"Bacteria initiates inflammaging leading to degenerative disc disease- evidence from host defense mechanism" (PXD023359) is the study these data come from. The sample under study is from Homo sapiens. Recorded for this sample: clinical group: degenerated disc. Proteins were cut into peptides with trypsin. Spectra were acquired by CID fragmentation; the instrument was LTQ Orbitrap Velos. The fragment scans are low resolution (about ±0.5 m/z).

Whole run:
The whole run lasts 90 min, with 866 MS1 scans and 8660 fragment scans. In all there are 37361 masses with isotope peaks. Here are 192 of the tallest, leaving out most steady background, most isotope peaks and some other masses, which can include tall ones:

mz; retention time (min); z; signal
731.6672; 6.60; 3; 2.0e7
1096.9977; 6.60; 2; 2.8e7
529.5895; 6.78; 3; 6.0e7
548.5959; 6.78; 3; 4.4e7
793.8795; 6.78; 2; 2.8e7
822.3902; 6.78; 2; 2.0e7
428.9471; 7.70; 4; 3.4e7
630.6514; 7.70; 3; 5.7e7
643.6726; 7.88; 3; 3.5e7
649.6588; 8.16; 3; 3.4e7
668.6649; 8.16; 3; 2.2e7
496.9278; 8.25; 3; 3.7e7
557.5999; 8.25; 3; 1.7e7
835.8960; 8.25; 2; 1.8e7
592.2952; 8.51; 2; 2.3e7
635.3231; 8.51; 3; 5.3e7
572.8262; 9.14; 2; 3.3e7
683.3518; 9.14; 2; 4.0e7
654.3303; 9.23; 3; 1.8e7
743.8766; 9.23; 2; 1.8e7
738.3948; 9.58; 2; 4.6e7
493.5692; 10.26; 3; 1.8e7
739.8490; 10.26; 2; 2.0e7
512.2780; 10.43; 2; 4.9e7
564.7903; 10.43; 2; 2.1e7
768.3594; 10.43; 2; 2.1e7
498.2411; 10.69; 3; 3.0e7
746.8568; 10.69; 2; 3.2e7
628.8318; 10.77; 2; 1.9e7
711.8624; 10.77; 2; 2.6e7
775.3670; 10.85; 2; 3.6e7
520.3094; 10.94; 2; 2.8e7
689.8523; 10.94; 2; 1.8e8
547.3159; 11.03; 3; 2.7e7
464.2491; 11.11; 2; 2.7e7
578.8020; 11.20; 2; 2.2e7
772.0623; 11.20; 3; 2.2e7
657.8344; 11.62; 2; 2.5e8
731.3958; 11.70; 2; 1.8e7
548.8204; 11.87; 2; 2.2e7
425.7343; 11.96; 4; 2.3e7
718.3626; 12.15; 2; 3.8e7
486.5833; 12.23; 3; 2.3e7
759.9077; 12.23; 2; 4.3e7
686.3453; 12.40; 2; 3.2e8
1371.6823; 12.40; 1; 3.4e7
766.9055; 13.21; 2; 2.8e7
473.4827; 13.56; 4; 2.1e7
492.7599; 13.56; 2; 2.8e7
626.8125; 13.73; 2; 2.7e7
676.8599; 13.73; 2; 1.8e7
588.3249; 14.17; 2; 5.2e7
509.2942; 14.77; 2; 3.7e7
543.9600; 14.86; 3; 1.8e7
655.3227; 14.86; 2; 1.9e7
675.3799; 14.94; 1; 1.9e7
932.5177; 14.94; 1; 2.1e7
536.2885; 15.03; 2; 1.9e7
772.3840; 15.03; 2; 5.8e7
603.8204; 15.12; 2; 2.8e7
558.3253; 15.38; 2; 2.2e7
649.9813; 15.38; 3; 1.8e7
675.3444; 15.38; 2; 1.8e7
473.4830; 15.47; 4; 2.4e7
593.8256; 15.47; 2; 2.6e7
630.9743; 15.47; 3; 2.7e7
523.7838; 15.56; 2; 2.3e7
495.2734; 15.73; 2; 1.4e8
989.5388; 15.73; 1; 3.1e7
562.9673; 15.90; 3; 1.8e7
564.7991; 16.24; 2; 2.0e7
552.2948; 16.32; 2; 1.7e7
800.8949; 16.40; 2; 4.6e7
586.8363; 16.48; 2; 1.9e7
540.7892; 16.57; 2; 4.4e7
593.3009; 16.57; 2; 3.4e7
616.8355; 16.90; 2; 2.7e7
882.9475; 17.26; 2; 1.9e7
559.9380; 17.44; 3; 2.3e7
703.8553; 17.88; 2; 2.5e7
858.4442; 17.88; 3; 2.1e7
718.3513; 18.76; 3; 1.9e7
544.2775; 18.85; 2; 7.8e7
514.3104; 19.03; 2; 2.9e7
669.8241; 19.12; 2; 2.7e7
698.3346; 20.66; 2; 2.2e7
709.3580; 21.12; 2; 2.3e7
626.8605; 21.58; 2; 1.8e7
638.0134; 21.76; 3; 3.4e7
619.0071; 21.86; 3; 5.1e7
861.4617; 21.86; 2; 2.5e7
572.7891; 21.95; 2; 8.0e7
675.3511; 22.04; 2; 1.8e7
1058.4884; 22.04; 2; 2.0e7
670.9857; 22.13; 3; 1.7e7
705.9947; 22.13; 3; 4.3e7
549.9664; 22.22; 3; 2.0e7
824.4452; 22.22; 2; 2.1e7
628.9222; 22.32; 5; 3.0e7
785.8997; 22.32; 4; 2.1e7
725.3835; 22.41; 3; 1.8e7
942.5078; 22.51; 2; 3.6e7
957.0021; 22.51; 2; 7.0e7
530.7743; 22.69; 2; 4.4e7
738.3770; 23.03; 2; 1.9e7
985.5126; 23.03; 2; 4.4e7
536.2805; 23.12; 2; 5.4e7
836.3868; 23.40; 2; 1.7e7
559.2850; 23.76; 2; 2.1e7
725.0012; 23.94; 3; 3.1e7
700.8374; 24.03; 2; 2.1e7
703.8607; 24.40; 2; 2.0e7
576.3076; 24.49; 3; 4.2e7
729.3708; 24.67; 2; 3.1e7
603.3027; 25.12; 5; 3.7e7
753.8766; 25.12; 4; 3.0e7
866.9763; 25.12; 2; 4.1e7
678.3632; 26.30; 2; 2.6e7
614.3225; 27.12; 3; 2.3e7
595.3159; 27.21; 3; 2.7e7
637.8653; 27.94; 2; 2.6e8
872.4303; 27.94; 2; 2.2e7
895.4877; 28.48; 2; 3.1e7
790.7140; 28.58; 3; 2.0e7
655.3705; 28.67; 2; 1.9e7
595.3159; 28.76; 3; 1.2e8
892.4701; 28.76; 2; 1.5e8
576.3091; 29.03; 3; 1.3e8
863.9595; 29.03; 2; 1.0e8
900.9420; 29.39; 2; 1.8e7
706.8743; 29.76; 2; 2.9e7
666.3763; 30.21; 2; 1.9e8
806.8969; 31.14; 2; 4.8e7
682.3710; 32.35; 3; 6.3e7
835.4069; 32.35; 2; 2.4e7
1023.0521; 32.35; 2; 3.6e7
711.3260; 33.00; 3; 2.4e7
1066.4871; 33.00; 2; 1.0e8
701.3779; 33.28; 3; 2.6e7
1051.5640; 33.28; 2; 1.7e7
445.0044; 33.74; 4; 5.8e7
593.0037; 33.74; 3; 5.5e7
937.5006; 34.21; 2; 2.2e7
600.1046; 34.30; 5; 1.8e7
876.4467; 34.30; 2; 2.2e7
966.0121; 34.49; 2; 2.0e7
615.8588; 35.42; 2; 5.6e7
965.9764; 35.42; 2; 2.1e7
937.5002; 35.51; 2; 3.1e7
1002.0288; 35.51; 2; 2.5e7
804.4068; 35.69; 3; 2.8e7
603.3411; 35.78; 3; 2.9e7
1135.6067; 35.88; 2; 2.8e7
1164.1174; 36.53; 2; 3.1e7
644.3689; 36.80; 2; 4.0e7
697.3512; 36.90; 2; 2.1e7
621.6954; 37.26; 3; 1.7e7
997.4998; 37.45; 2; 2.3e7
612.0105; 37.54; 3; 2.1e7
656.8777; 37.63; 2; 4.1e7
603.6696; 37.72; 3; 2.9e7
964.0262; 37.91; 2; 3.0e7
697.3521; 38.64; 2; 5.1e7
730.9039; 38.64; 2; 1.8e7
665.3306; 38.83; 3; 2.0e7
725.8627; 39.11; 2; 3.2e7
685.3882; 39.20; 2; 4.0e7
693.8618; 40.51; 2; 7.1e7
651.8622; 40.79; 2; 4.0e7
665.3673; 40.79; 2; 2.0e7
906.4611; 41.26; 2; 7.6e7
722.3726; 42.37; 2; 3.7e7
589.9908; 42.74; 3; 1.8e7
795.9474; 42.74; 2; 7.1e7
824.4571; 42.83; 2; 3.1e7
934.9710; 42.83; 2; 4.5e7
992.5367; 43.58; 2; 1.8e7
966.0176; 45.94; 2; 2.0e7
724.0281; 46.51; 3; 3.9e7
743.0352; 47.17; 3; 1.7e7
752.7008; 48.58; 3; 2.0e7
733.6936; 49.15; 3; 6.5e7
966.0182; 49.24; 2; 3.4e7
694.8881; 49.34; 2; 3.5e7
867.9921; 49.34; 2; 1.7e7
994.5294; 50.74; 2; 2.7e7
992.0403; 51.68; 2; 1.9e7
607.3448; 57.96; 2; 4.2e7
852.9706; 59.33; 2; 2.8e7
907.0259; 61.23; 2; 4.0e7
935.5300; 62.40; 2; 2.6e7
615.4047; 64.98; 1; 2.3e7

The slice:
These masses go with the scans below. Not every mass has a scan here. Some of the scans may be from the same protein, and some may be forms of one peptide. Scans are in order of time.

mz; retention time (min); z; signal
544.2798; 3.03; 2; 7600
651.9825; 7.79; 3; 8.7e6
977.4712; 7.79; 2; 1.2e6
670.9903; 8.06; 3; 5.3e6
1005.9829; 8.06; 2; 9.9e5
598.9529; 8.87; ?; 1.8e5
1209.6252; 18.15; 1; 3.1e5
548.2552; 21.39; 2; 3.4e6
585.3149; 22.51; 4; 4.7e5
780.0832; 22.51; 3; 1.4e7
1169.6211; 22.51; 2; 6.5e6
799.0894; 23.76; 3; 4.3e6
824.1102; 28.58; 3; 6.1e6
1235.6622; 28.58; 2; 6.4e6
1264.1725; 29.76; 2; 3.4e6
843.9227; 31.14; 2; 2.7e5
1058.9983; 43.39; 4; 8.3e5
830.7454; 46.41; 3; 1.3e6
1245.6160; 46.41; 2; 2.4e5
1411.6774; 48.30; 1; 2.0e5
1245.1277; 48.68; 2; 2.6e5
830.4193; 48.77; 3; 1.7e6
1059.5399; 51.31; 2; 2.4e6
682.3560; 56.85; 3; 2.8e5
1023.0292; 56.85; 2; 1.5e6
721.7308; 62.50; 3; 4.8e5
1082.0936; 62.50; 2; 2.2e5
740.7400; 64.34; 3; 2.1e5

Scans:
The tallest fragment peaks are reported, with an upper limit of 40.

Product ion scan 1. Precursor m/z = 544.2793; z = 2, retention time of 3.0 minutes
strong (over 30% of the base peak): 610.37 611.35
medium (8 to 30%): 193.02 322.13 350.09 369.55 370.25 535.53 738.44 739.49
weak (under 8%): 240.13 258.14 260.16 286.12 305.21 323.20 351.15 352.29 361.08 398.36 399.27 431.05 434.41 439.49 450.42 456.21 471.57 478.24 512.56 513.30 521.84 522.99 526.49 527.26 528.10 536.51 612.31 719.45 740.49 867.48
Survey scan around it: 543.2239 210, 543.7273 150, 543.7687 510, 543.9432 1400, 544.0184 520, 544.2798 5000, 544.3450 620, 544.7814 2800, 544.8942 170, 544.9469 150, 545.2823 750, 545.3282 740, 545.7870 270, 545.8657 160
Assignment: (cam)-YEKPGSPPR
Conf.: probable, 85%
Protein: Fibronectin (FN1, P02751)
Peak annotations: 193.02 a1 | 322.13 a2 | 350.09 b2 | 369.55 y7^2 | 434.41 y8^2 | 456.21 y4 | 478.24 b3 | 513.30 y5 | 535.53 prec-H2O^2 | 610.37 y6 | 611.35 y6+i | 719.45 b6 | 738.44 y7 | 739.49 y7+i | 867.48 y8

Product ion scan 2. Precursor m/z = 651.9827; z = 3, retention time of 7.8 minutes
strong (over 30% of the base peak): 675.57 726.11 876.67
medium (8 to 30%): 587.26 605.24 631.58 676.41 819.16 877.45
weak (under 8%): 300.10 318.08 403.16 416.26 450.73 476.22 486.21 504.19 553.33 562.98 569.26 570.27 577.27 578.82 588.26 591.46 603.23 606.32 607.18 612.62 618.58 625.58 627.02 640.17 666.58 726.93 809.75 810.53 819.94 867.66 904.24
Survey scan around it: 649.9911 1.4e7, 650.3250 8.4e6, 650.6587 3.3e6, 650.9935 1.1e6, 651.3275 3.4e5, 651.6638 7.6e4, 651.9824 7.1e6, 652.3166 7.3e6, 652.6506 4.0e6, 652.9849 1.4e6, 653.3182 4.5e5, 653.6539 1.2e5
Assignment: TTDWTPAGSTGQVVHGSPR
Conf.: confident, 99%
Protein: Cartilage intermediate layer protein 1 (CILP, O75339)
Peak annotations: 318.08 b3 | 476.22 a4 | 504.19 b4 | 587.26 b5-H2O | 588.26 b5-H2O+i | 591.46 y12^2 | 605.24 b5 | 606.32 b5+i | 627.02 y13^2 | 675.57 y14^2 | 726.11 y15^2 | 819.16 y16^2 | 876.67 y17^2

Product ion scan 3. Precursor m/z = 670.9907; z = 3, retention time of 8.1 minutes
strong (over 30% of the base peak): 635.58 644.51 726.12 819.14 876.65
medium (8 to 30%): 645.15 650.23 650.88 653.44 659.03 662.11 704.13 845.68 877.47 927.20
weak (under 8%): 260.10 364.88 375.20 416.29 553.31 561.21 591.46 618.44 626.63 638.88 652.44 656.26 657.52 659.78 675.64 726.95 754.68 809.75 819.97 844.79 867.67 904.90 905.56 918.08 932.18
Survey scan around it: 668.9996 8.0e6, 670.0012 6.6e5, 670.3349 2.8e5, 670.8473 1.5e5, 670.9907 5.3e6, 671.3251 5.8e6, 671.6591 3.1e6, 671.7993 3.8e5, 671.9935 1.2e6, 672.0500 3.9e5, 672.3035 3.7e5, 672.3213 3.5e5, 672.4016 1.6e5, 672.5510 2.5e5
Relative to scan 2, this peptide measures about 57.02 Da heavier. Recurring here: scan 2's y12^2, y15^2, y16^2 and y17^2. Moved by the same mass: scan 2's b3 to 375.20, b4 to 561.21.
Assignment: (cam)-TTDWTPAGSTGQVVHGSPR
Conf.: likely, 80%
Protein: Cartilage intermediate layer protein 1 (CILP, O75339), if the peptide is right
Peak annotations: 260.10 b2 | 375.20 b3 | 416.29 y4 | 553.31 y5 | 561.21 b4 | 591.46 y12^2 | 652.44 y6 | 726.12 y15^2 | 819.14 y16^2 | 876.65 y17^2 | 927.20 y18^2

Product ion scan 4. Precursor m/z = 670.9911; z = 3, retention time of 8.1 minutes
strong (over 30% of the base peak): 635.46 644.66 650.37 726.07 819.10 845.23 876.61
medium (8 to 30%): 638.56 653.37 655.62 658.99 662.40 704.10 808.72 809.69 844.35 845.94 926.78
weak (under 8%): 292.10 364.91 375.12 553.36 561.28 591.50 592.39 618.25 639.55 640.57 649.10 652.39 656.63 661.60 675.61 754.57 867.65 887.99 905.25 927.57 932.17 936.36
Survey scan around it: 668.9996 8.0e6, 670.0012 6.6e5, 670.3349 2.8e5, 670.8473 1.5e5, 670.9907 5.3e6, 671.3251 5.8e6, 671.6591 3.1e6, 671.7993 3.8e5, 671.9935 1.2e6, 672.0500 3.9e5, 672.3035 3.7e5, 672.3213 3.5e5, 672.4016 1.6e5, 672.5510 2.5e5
Compared with scan 2, the neutral mass is about 57.03 Da heavier. The peaks in common include that scan's y12^2, y14^2, y15^2, y16^2 and y17^2. Shifted by that mass: scan 2's b3 to 375.12, b4 to 561.28, b5 to 662.40.
Assignment: (cam)-TTDWTPAGSTGQVVHGSPR
Conf.: probable, 85%
Protein: Cartilage intermediate layer protein 1 (CILP, O75339)
Peak annotations: 375.12 b3 | 553.36 y5 | 561.28 b4 | 591.50 y12^2 | 652.39 y6 | 662.40 b5 | 675.61 y14^2 | 726.07 y15^2 | 819.10 y16^2 | 876.61 y17^2 | 926.78 y18^2 | 936.36 y9

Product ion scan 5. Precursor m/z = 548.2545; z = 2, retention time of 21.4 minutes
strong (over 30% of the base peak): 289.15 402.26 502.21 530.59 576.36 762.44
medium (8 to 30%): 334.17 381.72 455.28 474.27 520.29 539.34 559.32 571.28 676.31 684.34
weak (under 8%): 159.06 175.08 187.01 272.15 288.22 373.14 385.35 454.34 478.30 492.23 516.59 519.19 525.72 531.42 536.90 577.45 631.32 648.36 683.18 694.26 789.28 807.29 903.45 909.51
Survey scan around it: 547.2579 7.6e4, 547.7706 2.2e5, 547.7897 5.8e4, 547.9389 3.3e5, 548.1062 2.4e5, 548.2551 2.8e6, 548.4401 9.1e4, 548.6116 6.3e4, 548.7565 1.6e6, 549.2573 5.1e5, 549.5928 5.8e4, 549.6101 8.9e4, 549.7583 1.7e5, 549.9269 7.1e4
Assignment: EGFWC(pam)LNR
Conf.: confident, 99%
Protein: Cartilage intermediate layer protein 1 (CILP, O75339)
Peak annotations: 175.08 y1 | 187.01 b2 | 272.15 y2-NH3 | 289.15 y2 | 334.17 b3 | 381.72 y5^2 | 385.35 y3-NH3 | 402.26 y3 | 455.28 y6^2 | 492.23 a4 | 502.21 b4-H2O | 520.29 b4 | 539.34 prec-H2O^2 | 559.32 y4-NH3 | 576.36 y4 | 577.45 y4+i | 676.31 b5-H2O | 694.26 b5 | 762.44 y5 | 789.28 b6-H2O | 807.29 b6 | 903.45 b7-H2O | 909.51 y6

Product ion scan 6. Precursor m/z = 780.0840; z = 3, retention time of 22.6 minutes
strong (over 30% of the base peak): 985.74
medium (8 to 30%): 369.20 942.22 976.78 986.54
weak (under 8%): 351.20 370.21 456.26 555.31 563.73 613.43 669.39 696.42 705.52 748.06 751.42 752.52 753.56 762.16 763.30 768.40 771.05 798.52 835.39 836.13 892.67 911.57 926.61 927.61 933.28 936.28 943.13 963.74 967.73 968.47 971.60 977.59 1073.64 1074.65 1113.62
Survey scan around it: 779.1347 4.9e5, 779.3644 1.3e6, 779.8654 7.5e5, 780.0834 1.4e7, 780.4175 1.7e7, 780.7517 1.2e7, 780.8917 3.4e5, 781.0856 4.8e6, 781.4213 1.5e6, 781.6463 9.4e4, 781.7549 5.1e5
Assignment: DTLTSRPAQGVVTTLENVSPPR
Conf.: probable, 90%
Protein: Fibronectin (FN1, P02751)
Peak annotations: 369.20 y3 | 370.21 y3+i | 456.26 y4 | 613.43 b12^2 | 669.39 y6 | 705.52 b14-H2O^2 | 771.05 b15^2 | 798.52 y7 | 942.22 b18^2 | 976.78 b19-H2O^2 | 985.74 b19^2

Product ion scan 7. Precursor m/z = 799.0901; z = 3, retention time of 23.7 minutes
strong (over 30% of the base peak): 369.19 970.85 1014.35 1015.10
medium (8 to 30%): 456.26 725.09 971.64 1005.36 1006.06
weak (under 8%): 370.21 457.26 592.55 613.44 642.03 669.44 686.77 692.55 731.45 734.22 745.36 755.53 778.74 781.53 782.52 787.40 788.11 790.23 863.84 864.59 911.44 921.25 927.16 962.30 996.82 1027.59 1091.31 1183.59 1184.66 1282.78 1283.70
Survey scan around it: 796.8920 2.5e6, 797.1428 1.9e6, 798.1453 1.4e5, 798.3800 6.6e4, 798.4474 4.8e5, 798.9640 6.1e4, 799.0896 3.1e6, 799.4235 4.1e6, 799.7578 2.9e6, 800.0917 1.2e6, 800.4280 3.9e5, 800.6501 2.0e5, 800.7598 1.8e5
Compared with scan 6, this peptide measures about 57.02 Da heavier. The peaks in common include scan 6's y3, y4 and y6. Moved by the same mass, divided by the ion's charge: scan 6's b12^2 to 642.03, b18^2 to 970.85, b19^2 to 1014.35.
Assignment: (cam)-DTLTSRPAQGVVTTLENVSPPR
Conf.: possible, 60%
Alternative assignments: D(cam)TLTSRPAQGVVTTLENVSPPR, unlikely, 5%
Same sequence; the site is what is uncertain.
Protein: Fibronectin (FN1, P02751), if the peptide is right
Peak annotations, taking the likeliest candidate: 369.19 y3 | 370.21 y3+i | 456.26 y4 | 457.26 y4+i | 592.55 b11^2 | 642.03 b12^2 | 669.44 y6 | 692.55 b13^2 | 731.45 b6 | 911.44 y8 | 970.85 b18^2 | 1005.36 y19^2 or b19-H2O^2 | 1014.35 b19^2 | 1027.59 b9 | 1183.59 b11 | 1184.66 b11+i | 1282.78 b12 | 1283.70 b12+i

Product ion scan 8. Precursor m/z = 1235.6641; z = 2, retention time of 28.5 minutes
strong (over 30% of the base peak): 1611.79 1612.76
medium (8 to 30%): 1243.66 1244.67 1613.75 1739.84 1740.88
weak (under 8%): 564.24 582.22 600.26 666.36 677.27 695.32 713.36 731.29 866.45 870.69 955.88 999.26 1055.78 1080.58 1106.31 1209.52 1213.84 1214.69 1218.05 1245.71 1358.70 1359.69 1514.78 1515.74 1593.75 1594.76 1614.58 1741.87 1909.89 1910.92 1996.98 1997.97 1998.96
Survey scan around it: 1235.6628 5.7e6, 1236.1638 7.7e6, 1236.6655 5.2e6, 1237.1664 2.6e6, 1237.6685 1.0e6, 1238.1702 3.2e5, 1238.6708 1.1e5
Assignment: STATISGLKPGVDYTITVYAVTGR
Conf.: confident, 99%
Protein: Fibronectin (FN1, P02751)
Peak annotations: 600.26 b7-H2O | 666.36 y6 | 713.36 b8-H2O | 731.29 b8 | 866.45 y8 | 870.69 y16^2 | 999.26 y19^2 | 1080.58 y10 | 1106.31 y21^2 | 1209.52 b13-H2O | 1243.66 y11 | 1244.67 y11+i | 1358.70 y12 | 1359.69 y12+i | 1514.78 y14 | 1515.74 y14+i | 1593.75 y15-H2O | 1611.79 y15 | 1612.76 y15+i | 1739.84 y16 | 1740.88 y16+i | 1909.89 y18 | 1910.92 y18+i | 1996.98 y19 | 1997.97 y19+i

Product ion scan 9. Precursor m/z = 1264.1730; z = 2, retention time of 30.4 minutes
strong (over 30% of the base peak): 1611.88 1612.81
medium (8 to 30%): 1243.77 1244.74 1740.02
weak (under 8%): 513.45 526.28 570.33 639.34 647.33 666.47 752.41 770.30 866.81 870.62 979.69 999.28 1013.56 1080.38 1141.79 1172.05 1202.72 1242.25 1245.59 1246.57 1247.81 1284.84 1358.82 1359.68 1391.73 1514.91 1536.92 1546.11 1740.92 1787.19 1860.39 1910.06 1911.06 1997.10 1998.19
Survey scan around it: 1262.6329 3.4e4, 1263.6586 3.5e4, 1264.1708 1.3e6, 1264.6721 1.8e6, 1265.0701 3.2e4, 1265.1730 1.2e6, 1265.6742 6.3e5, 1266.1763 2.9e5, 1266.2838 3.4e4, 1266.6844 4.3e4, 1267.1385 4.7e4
Compared with scan 8, the neutral mass is about 57.02 Da heavier. Shared peaks include that scan's y11, y12, y14, y15, y16, y16^2, y18 and y19^2.
Assignment: (cam)-STATISGLKPGVDYTITVYAVTGR
Conf.: likely, 70%
Protein: Fibronectin (FN1, P02751), if the peptide is right
Peak annotations: 513.45 b5-H2O | 647.33 a7 | 666.47 y6 | 870.62 y16^2 | 979.69 y9 | 999.28 y19^2 | 1013.56 b10 | 1243.77 y11 | 1244.74 y11+i | 1284.84 b13 | 1358.82 y12 | 1359.68 y12+i | 1514.91 y14 | 1611.88 y15 | 1612.81 y15+i | 1740.02 y16 | 1740.92 y16+i | 1910.06 y18 | 1911.06 y18+i

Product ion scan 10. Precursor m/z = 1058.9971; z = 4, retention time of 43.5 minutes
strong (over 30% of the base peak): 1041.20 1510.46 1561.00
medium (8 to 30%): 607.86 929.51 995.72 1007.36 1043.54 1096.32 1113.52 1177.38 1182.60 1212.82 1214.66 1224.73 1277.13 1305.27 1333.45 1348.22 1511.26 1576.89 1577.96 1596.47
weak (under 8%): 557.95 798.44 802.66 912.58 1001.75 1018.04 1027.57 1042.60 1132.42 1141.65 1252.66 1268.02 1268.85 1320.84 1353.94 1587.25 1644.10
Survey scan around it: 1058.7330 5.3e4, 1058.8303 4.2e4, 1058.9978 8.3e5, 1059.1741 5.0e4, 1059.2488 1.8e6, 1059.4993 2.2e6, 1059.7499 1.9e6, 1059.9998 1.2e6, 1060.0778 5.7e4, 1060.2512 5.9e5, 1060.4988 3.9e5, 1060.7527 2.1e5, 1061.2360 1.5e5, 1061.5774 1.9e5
Assignment: (cam)-AC(pam)LQNSAIIATPEQLQAAYEDGFHQC(pam)DAGWLADQTVR
Conf.: unlikely, 35%
Protein: Aggrecan core protein (ACAN, P16112), if the peptide is right
Peak annotations: 798.44 b7-H2O | 802.66 y7 | 912.58 b8-NH3 | 929.51 b8 | 995.72 y17^2 | 1007.36 y26^3 | 1027.57 y9-H2O | 1041.20 y27^3 | 1042.60 b9 | 1113.52 b10 | 1141.65 y19^2 | 1177.38 y20^2 | 1212.82 y21^2 | 1214.66 b11 | 1224.73 y33-H2O^3 | 1333.45 y23^2 | 1510.46 y26^2 | 1561.00 y27^2 | 1587.25 y28-H2O^2 | 1596.47 y28^2

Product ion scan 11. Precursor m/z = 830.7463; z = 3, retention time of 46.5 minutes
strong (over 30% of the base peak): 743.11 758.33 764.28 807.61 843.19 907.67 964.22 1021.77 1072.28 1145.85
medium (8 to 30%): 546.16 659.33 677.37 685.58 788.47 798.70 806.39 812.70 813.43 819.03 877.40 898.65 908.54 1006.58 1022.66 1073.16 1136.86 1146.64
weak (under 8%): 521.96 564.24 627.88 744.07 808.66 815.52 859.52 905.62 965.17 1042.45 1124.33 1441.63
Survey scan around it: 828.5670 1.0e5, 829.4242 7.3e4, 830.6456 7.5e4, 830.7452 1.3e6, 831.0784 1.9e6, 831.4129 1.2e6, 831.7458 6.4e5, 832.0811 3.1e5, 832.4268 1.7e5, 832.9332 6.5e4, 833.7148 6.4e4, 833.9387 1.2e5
Assignment: SLFTDLEAEN(deam)DVLHC(pam)VAFAVPK
Conf.: probable, 95%
Protein: Alpha-2-macroglobulin (A2M, P01023)
Peak annotations: 521.96 y9^2 | 546.16 b5-H2O | 564.24 b5 | 627.88 y11^2 | 659.33 b6-H2O or b12-H2O^2 | 677.37 b6 | 685.58 y12^2 | 743.11 y13^2 | 764.28 y20^3 | 788.47 b7-H2O | 798.70 y14-H2O^2 or y14-NH3^2 | 806.39 b7 | 807.61 y14^2 | 843.19 y15^2 | 859.52 b8-H2O | 877.40 b8 | 898.65 y16-H2O^2 | 905.62 y8 | 907.67 y16^2 | 964.22 y17^2 | 1006.58 b9 | 1021.77 y18^2 | 1042.45 y9 | 1072.28 y19^2 | 1124.33 b20^2 | 1136.86 y20-H2O^2 or y20-NH3^2 | 1145.85 y20^2

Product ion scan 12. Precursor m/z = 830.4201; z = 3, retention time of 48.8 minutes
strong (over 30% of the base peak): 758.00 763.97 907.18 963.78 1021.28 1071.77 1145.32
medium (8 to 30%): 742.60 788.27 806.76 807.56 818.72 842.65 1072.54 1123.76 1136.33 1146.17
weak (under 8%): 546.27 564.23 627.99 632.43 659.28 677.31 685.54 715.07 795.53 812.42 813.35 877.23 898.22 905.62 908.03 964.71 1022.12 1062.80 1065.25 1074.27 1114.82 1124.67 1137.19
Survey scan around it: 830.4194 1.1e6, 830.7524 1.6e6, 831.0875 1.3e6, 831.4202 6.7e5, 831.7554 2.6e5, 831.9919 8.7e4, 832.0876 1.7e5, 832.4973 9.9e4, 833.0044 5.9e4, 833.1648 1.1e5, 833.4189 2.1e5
Against scan 11, this peptide measures about 0.98 Da lighter. Shared peaks include scan 11's b6, y8, y11^2, y12^2, y16^2, y17^2, y18^2 and y20^3.
Assignment: SLFTDLEAENDVLHC(pam)VAFAVPK
Conf.: confident, 99%
Protein: Alpha-2-macroglobulin (A2M, P01023)
Peak annotations: 546.27 b5-H2O | 564.23 b5 | 627.99 y11^2 | 632.43 y6 | 677.31 b6 | 685.54 y12^2 | 742.60 y13^2 | 763.97 y20^3 | 788.27 b7-H2O | 806.76 y14^2 | 842.65 y15^2 | 905.62 y8 | 907.18 y16^2 | 963.78 y17^2 | 1021.28 y18^2 | 1071.77 y19^2 | 1074.27 b19^2 | 1123.76 b20^2 | 1136.33 y20-H2O^2 | 1145.32 y20^2

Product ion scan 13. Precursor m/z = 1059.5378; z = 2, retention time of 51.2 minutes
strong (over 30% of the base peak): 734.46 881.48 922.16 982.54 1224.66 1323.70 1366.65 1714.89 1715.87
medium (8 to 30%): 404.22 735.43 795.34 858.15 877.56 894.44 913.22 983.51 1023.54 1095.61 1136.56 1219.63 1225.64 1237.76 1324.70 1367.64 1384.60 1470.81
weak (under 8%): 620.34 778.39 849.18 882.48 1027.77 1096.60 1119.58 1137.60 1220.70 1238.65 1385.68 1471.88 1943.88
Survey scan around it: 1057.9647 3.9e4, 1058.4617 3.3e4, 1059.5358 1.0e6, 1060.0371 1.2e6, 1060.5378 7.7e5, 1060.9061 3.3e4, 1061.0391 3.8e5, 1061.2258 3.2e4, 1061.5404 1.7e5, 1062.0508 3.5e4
Assignment: (cam)-AFQPFFVELTM(ox)PYSVIR
Conf.: likely, 65%
Protein: Alpha-2-macroglobulin (A2M, P01023) (or a close relative), if the peptide is right
Peak annotations: 404.22 b3 | 734.46 y6 | 735.43 y6+i | 778.39 b6-NH3 | 795.34 b6 | 849.18 y14-H2O^2 | 858.15 y14^2 | 877.56 b7-NH3 | 881.48 y7 | 882.48 y7+i | 894.44 b7 | 913.22 y15-H2O^2 | 922.16 y15^2 | 982.54 y8 | 983.51 y8+i | 1023.54 b8 | 1095.61 y9 | 1096.60 y9+i | 1119.58 b9-NH3 | 1136.56 b9 | 1137.60 b9+i | 1219.63 b10-H2O | 1224.66 y10 | 1225.64 y10+i | 1237.76 b10 | 1238.65 b10+i | 1323.70 y11 | 1324.70 y11+i | 1366.65 b11-H2O | 1384.60 b11 | 1385.68 b11+i | 1470.81 y12 | 1471.88 y12+i | 1714.89 y14 | 1715.87 y14+i | 1943.88 b16

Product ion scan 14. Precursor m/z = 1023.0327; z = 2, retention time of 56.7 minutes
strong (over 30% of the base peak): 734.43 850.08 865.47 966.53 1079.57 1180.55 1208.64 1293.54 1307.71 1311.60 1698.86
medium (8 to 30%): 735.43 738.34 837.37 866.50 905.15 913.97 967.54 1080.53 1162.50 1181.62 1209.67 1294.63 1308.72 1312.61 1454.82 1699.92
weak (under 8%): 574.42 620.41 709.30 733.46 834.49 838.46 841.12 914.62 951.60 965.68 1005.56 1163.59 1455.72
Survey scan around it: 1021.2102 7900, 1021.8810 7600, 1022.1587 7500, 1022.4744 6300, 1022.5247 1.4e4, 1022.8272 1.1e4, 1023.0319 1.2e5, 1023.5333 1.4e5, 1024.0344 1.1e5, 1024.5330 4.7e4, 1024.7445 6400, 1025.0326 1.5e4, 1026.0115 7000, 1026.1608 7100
Assignment: AFQPFFVELTMPYSVIR
Conf.: confident, 99%
Protein: Alpha-2-macroglobulin (A2M, P01023) (or a close relative)
Peak annotations: 574.42 b5-NH3 | 620.41 y5-NH3 | 734.43 y6 | 735.43 y6+i | 738.34 b6 | 837.37 b7 | 838.46 b7+i | 841.12 y14-H2O^2 | 850.08 y14^2 | 865.47 y7 | 866.50 y7+i | 905.15 y15-H2O^2 | 913.97 y15^2 | 966.53 y8 | 967.54 y8+i | 1079.57 y9 | 1080.53 y9+i | 1162.50 b10-H2O | 1180.55 b10 | 1181.62 b10+i | 1208.64 y10 | 1209.67 y10+i | 1293.54 b11-H2O | 1307.71 y11 | 1308.72 y11+i | 1311.60 b11 | 1312.61 b11+i | 1454.82 y12 | 1455.72 y12+i | 1698.86 y14 | 1699.92 y14+i

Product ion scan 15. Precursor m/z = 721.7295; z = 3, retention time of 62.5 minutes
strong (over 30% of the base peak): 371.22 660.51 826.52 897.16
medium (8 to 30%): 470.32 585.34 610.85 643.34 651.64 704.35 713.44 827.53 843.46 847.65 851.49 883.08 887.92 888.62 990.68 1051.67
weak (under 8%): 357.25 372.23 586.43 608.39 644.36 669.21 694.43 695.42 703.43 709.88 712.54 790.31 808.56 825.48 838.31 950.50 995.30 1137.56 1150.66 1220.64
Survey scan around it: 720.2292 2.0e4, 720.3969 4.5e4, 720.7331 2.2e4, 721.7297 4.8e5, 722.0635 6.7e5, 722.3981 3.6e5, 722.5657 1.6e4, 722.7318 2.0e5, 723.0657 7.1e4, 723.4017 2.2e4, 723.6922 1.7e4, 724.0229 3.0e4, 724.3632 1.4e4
Assignment: VSNQTLSLFFTVLQDVPVR
Conf.: confident, 99%
Protein: Alpha-2-macroglobulin (A2M, P01023)
Peak annotations: 357.25 y6^2 | 371.22 y3 | 372.23 y3+i | 470.32 y4 | 585.34 y5 | 586.43 y5+i | 610.85 b11-H2O^2 | 643.34 b6 | 644.36 b6+i | 660.51 b12-H2O^2 | 713.44 y6 | 825.48 b8-H2O | 826.52 y7 | 827.53 y7+i | 843.46 b8 | 847.65 b15^2 | 887.92 b16-H2O^2 | 897.16 b16^2 | 990.68 b9 | 995.30 b18^2 | 1137.56 b10 | 1220.64 b11-H2O

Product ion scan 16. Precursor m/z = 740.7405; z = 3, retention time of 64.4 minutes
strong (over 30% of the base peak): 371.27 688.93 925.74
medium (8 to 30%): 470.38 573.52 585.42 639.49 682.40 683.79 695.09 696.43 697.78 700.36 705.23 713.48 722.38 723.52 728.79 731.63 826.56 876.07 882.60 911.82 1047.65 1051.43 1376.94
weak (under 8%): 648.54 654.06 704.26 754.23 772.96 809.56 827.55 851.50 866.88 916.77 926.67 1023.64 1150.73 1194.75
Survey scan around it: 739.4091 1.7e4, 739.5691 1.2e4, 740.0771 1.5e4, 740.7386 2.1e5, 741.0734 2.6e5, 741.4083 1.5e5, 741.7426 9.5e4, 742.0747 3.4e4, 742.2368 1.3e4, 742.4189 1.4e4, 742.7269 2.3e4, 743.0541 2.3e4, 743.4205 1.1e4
Relative to scan 15, this peptide measures about 57.03 Da heavier. The peaks in common include scan 15's y3, y4, y5, y6 and y7. Shifted by that mass, divided by the ion's charge: scan 15's b6 to 700.36, b9 to 1047.65, b10 to 1194.75, b15^2 to 876.07.
Assignment: (cam)-VSNQTLSLFFTVLQDVPVR
Conf.: possible, 55%
Protein: Alpha-2-macroglobulin (A2M, P01023), if the peptide is right
Peak annotations: 371.27 y3 | 470.38 y4 | 585.42 y5 | 639.49 b11-H2O^2 | 648.54 b11^2 | 682.40 b6-H2O | 688.93 b12-H2O^2 | 696.43 y6-NH3 | 697.78 b12^2 | 700.36 b6 | 713.48 y6 | 826.56 y7 | 827.55 y7+i | 866.88 b15-H2O^2 | 876.07 b15^2 | 882.60 b8-H2O | 916.77 b16-H2O^2 | 925.74 b16^2 or y8 | 1047.65 b9 | 1194.75 b10

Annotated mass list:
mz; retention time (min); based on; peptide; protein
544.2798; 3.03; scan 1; (cam)-YEKPGSPPR; FN1
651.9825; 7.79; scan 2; TTDWTPAGSTGQVVHGSPR; CILP
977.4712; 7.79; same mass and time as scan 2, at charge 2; TTDWTPAGSTGQVVHGSPR; CILP
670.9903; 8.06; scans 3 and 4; (cam)-TTDWTPAGSTGQVVHGSPR; CILP
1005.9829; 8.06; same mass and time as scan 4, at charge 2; (cam)-TTDWTPAGSTGQVVHGSPR; CILP
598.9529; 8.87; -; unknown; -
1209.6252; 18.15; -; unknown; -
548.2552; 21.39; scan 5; EGFWC(pam)LNR; CILP
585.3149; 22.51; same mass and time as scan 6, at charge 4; DTLTSRPAQGVVTTLENVSPPR; FN1
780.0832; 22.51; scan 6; DTLTSRPAQGVVTTLENVSPPR; FN1
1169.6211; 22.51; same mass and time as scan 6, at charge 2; DTLTSRPAQGVVTTLENVSPPR; FN1
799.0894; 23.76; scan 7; (cam)-DTLTSRPAQGVVTTLENVSPPR (uncertain); FN1, if the peptide is right
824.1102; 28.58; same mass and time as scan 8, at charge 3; STATISGLKPGVDYTITVYAVTGR; FN1
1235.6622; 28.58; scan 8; STATISGLKPGVDYTITVYAVTGR; FN1
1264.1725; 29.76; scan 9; (cam)-STATISGLKPGVDYTITVYAVTGR (uncertain); FN1, if the peptide is right
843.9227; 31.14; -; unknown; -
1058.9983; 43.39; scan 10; (cam)-AC(pam)LQNSAIIATPEQLQAAYEDGFHQC(pam)DAGWLADQTVR (only a guess); ACAN, if the peptide is right
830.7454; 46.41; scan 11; SLFTDLEAEN(deam)DVLHC(pam)VAFAVPK; A2M
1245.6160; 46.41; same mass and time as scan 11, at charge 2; SLFTDLEAEN(deam)DVLHC(pam)VAFAVPK; A2M
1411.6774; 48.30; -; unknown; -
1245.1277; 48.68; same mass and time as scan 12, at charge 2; SLFTDLEAENDVLHC(pam)VAFAVPK; A2M
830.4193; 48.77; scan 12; SLFTDLEAENDVLHC(pam)VAFAVPK; A2M
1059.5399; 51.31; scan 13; (cam)-AFQPFFVELTM(ox)PYSVIR (uncertain); A2M (or a close relative), if the peptide is right
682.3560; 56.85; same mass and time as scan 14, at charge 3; AFQPFFVELTMPYSVIR; A2M (or a close relative)
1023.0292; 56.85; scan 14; AFQPFFVELTMPYSVIR; A2M (or a close relative)
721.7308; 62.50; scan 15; VSNQTLSLFFTVLQDVPVR; A2M
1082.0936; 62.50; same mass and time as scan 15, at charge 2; VSNQTLSLFFTVLQDVPVR; A2M
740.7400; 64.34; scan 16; (cam)-VSNQTLSLFFTVLQDVPVR (uncertain); A2M, if the peptide is right

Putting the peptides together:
- Scans 1, 6 and 8: 3 peptides of Fibronectin (FN1, P02751). These scans cover residues 1592-1615, 1888-1909 and 2028-2036 of its 2477 residues. Scans 7 and 9 may belong here too.
- Scans 2, 4 and 5: 2 peptides of Cartilage intermediate layer protein 1 (CILP, O75339). These scans cover residues 96-122 of its 1184 residues. Scan 3 may belong here too.
- Scans 11, 12, 14 and 15: 3 peptides of Alpha-2-macroglobulin (A2M, P01023). These scans cover residues 72-93, 788-804 and 1422-1440 of its 1474 residues. 1 of the peptides could also come from a close relative. Scans 13 and 16 may belong here too.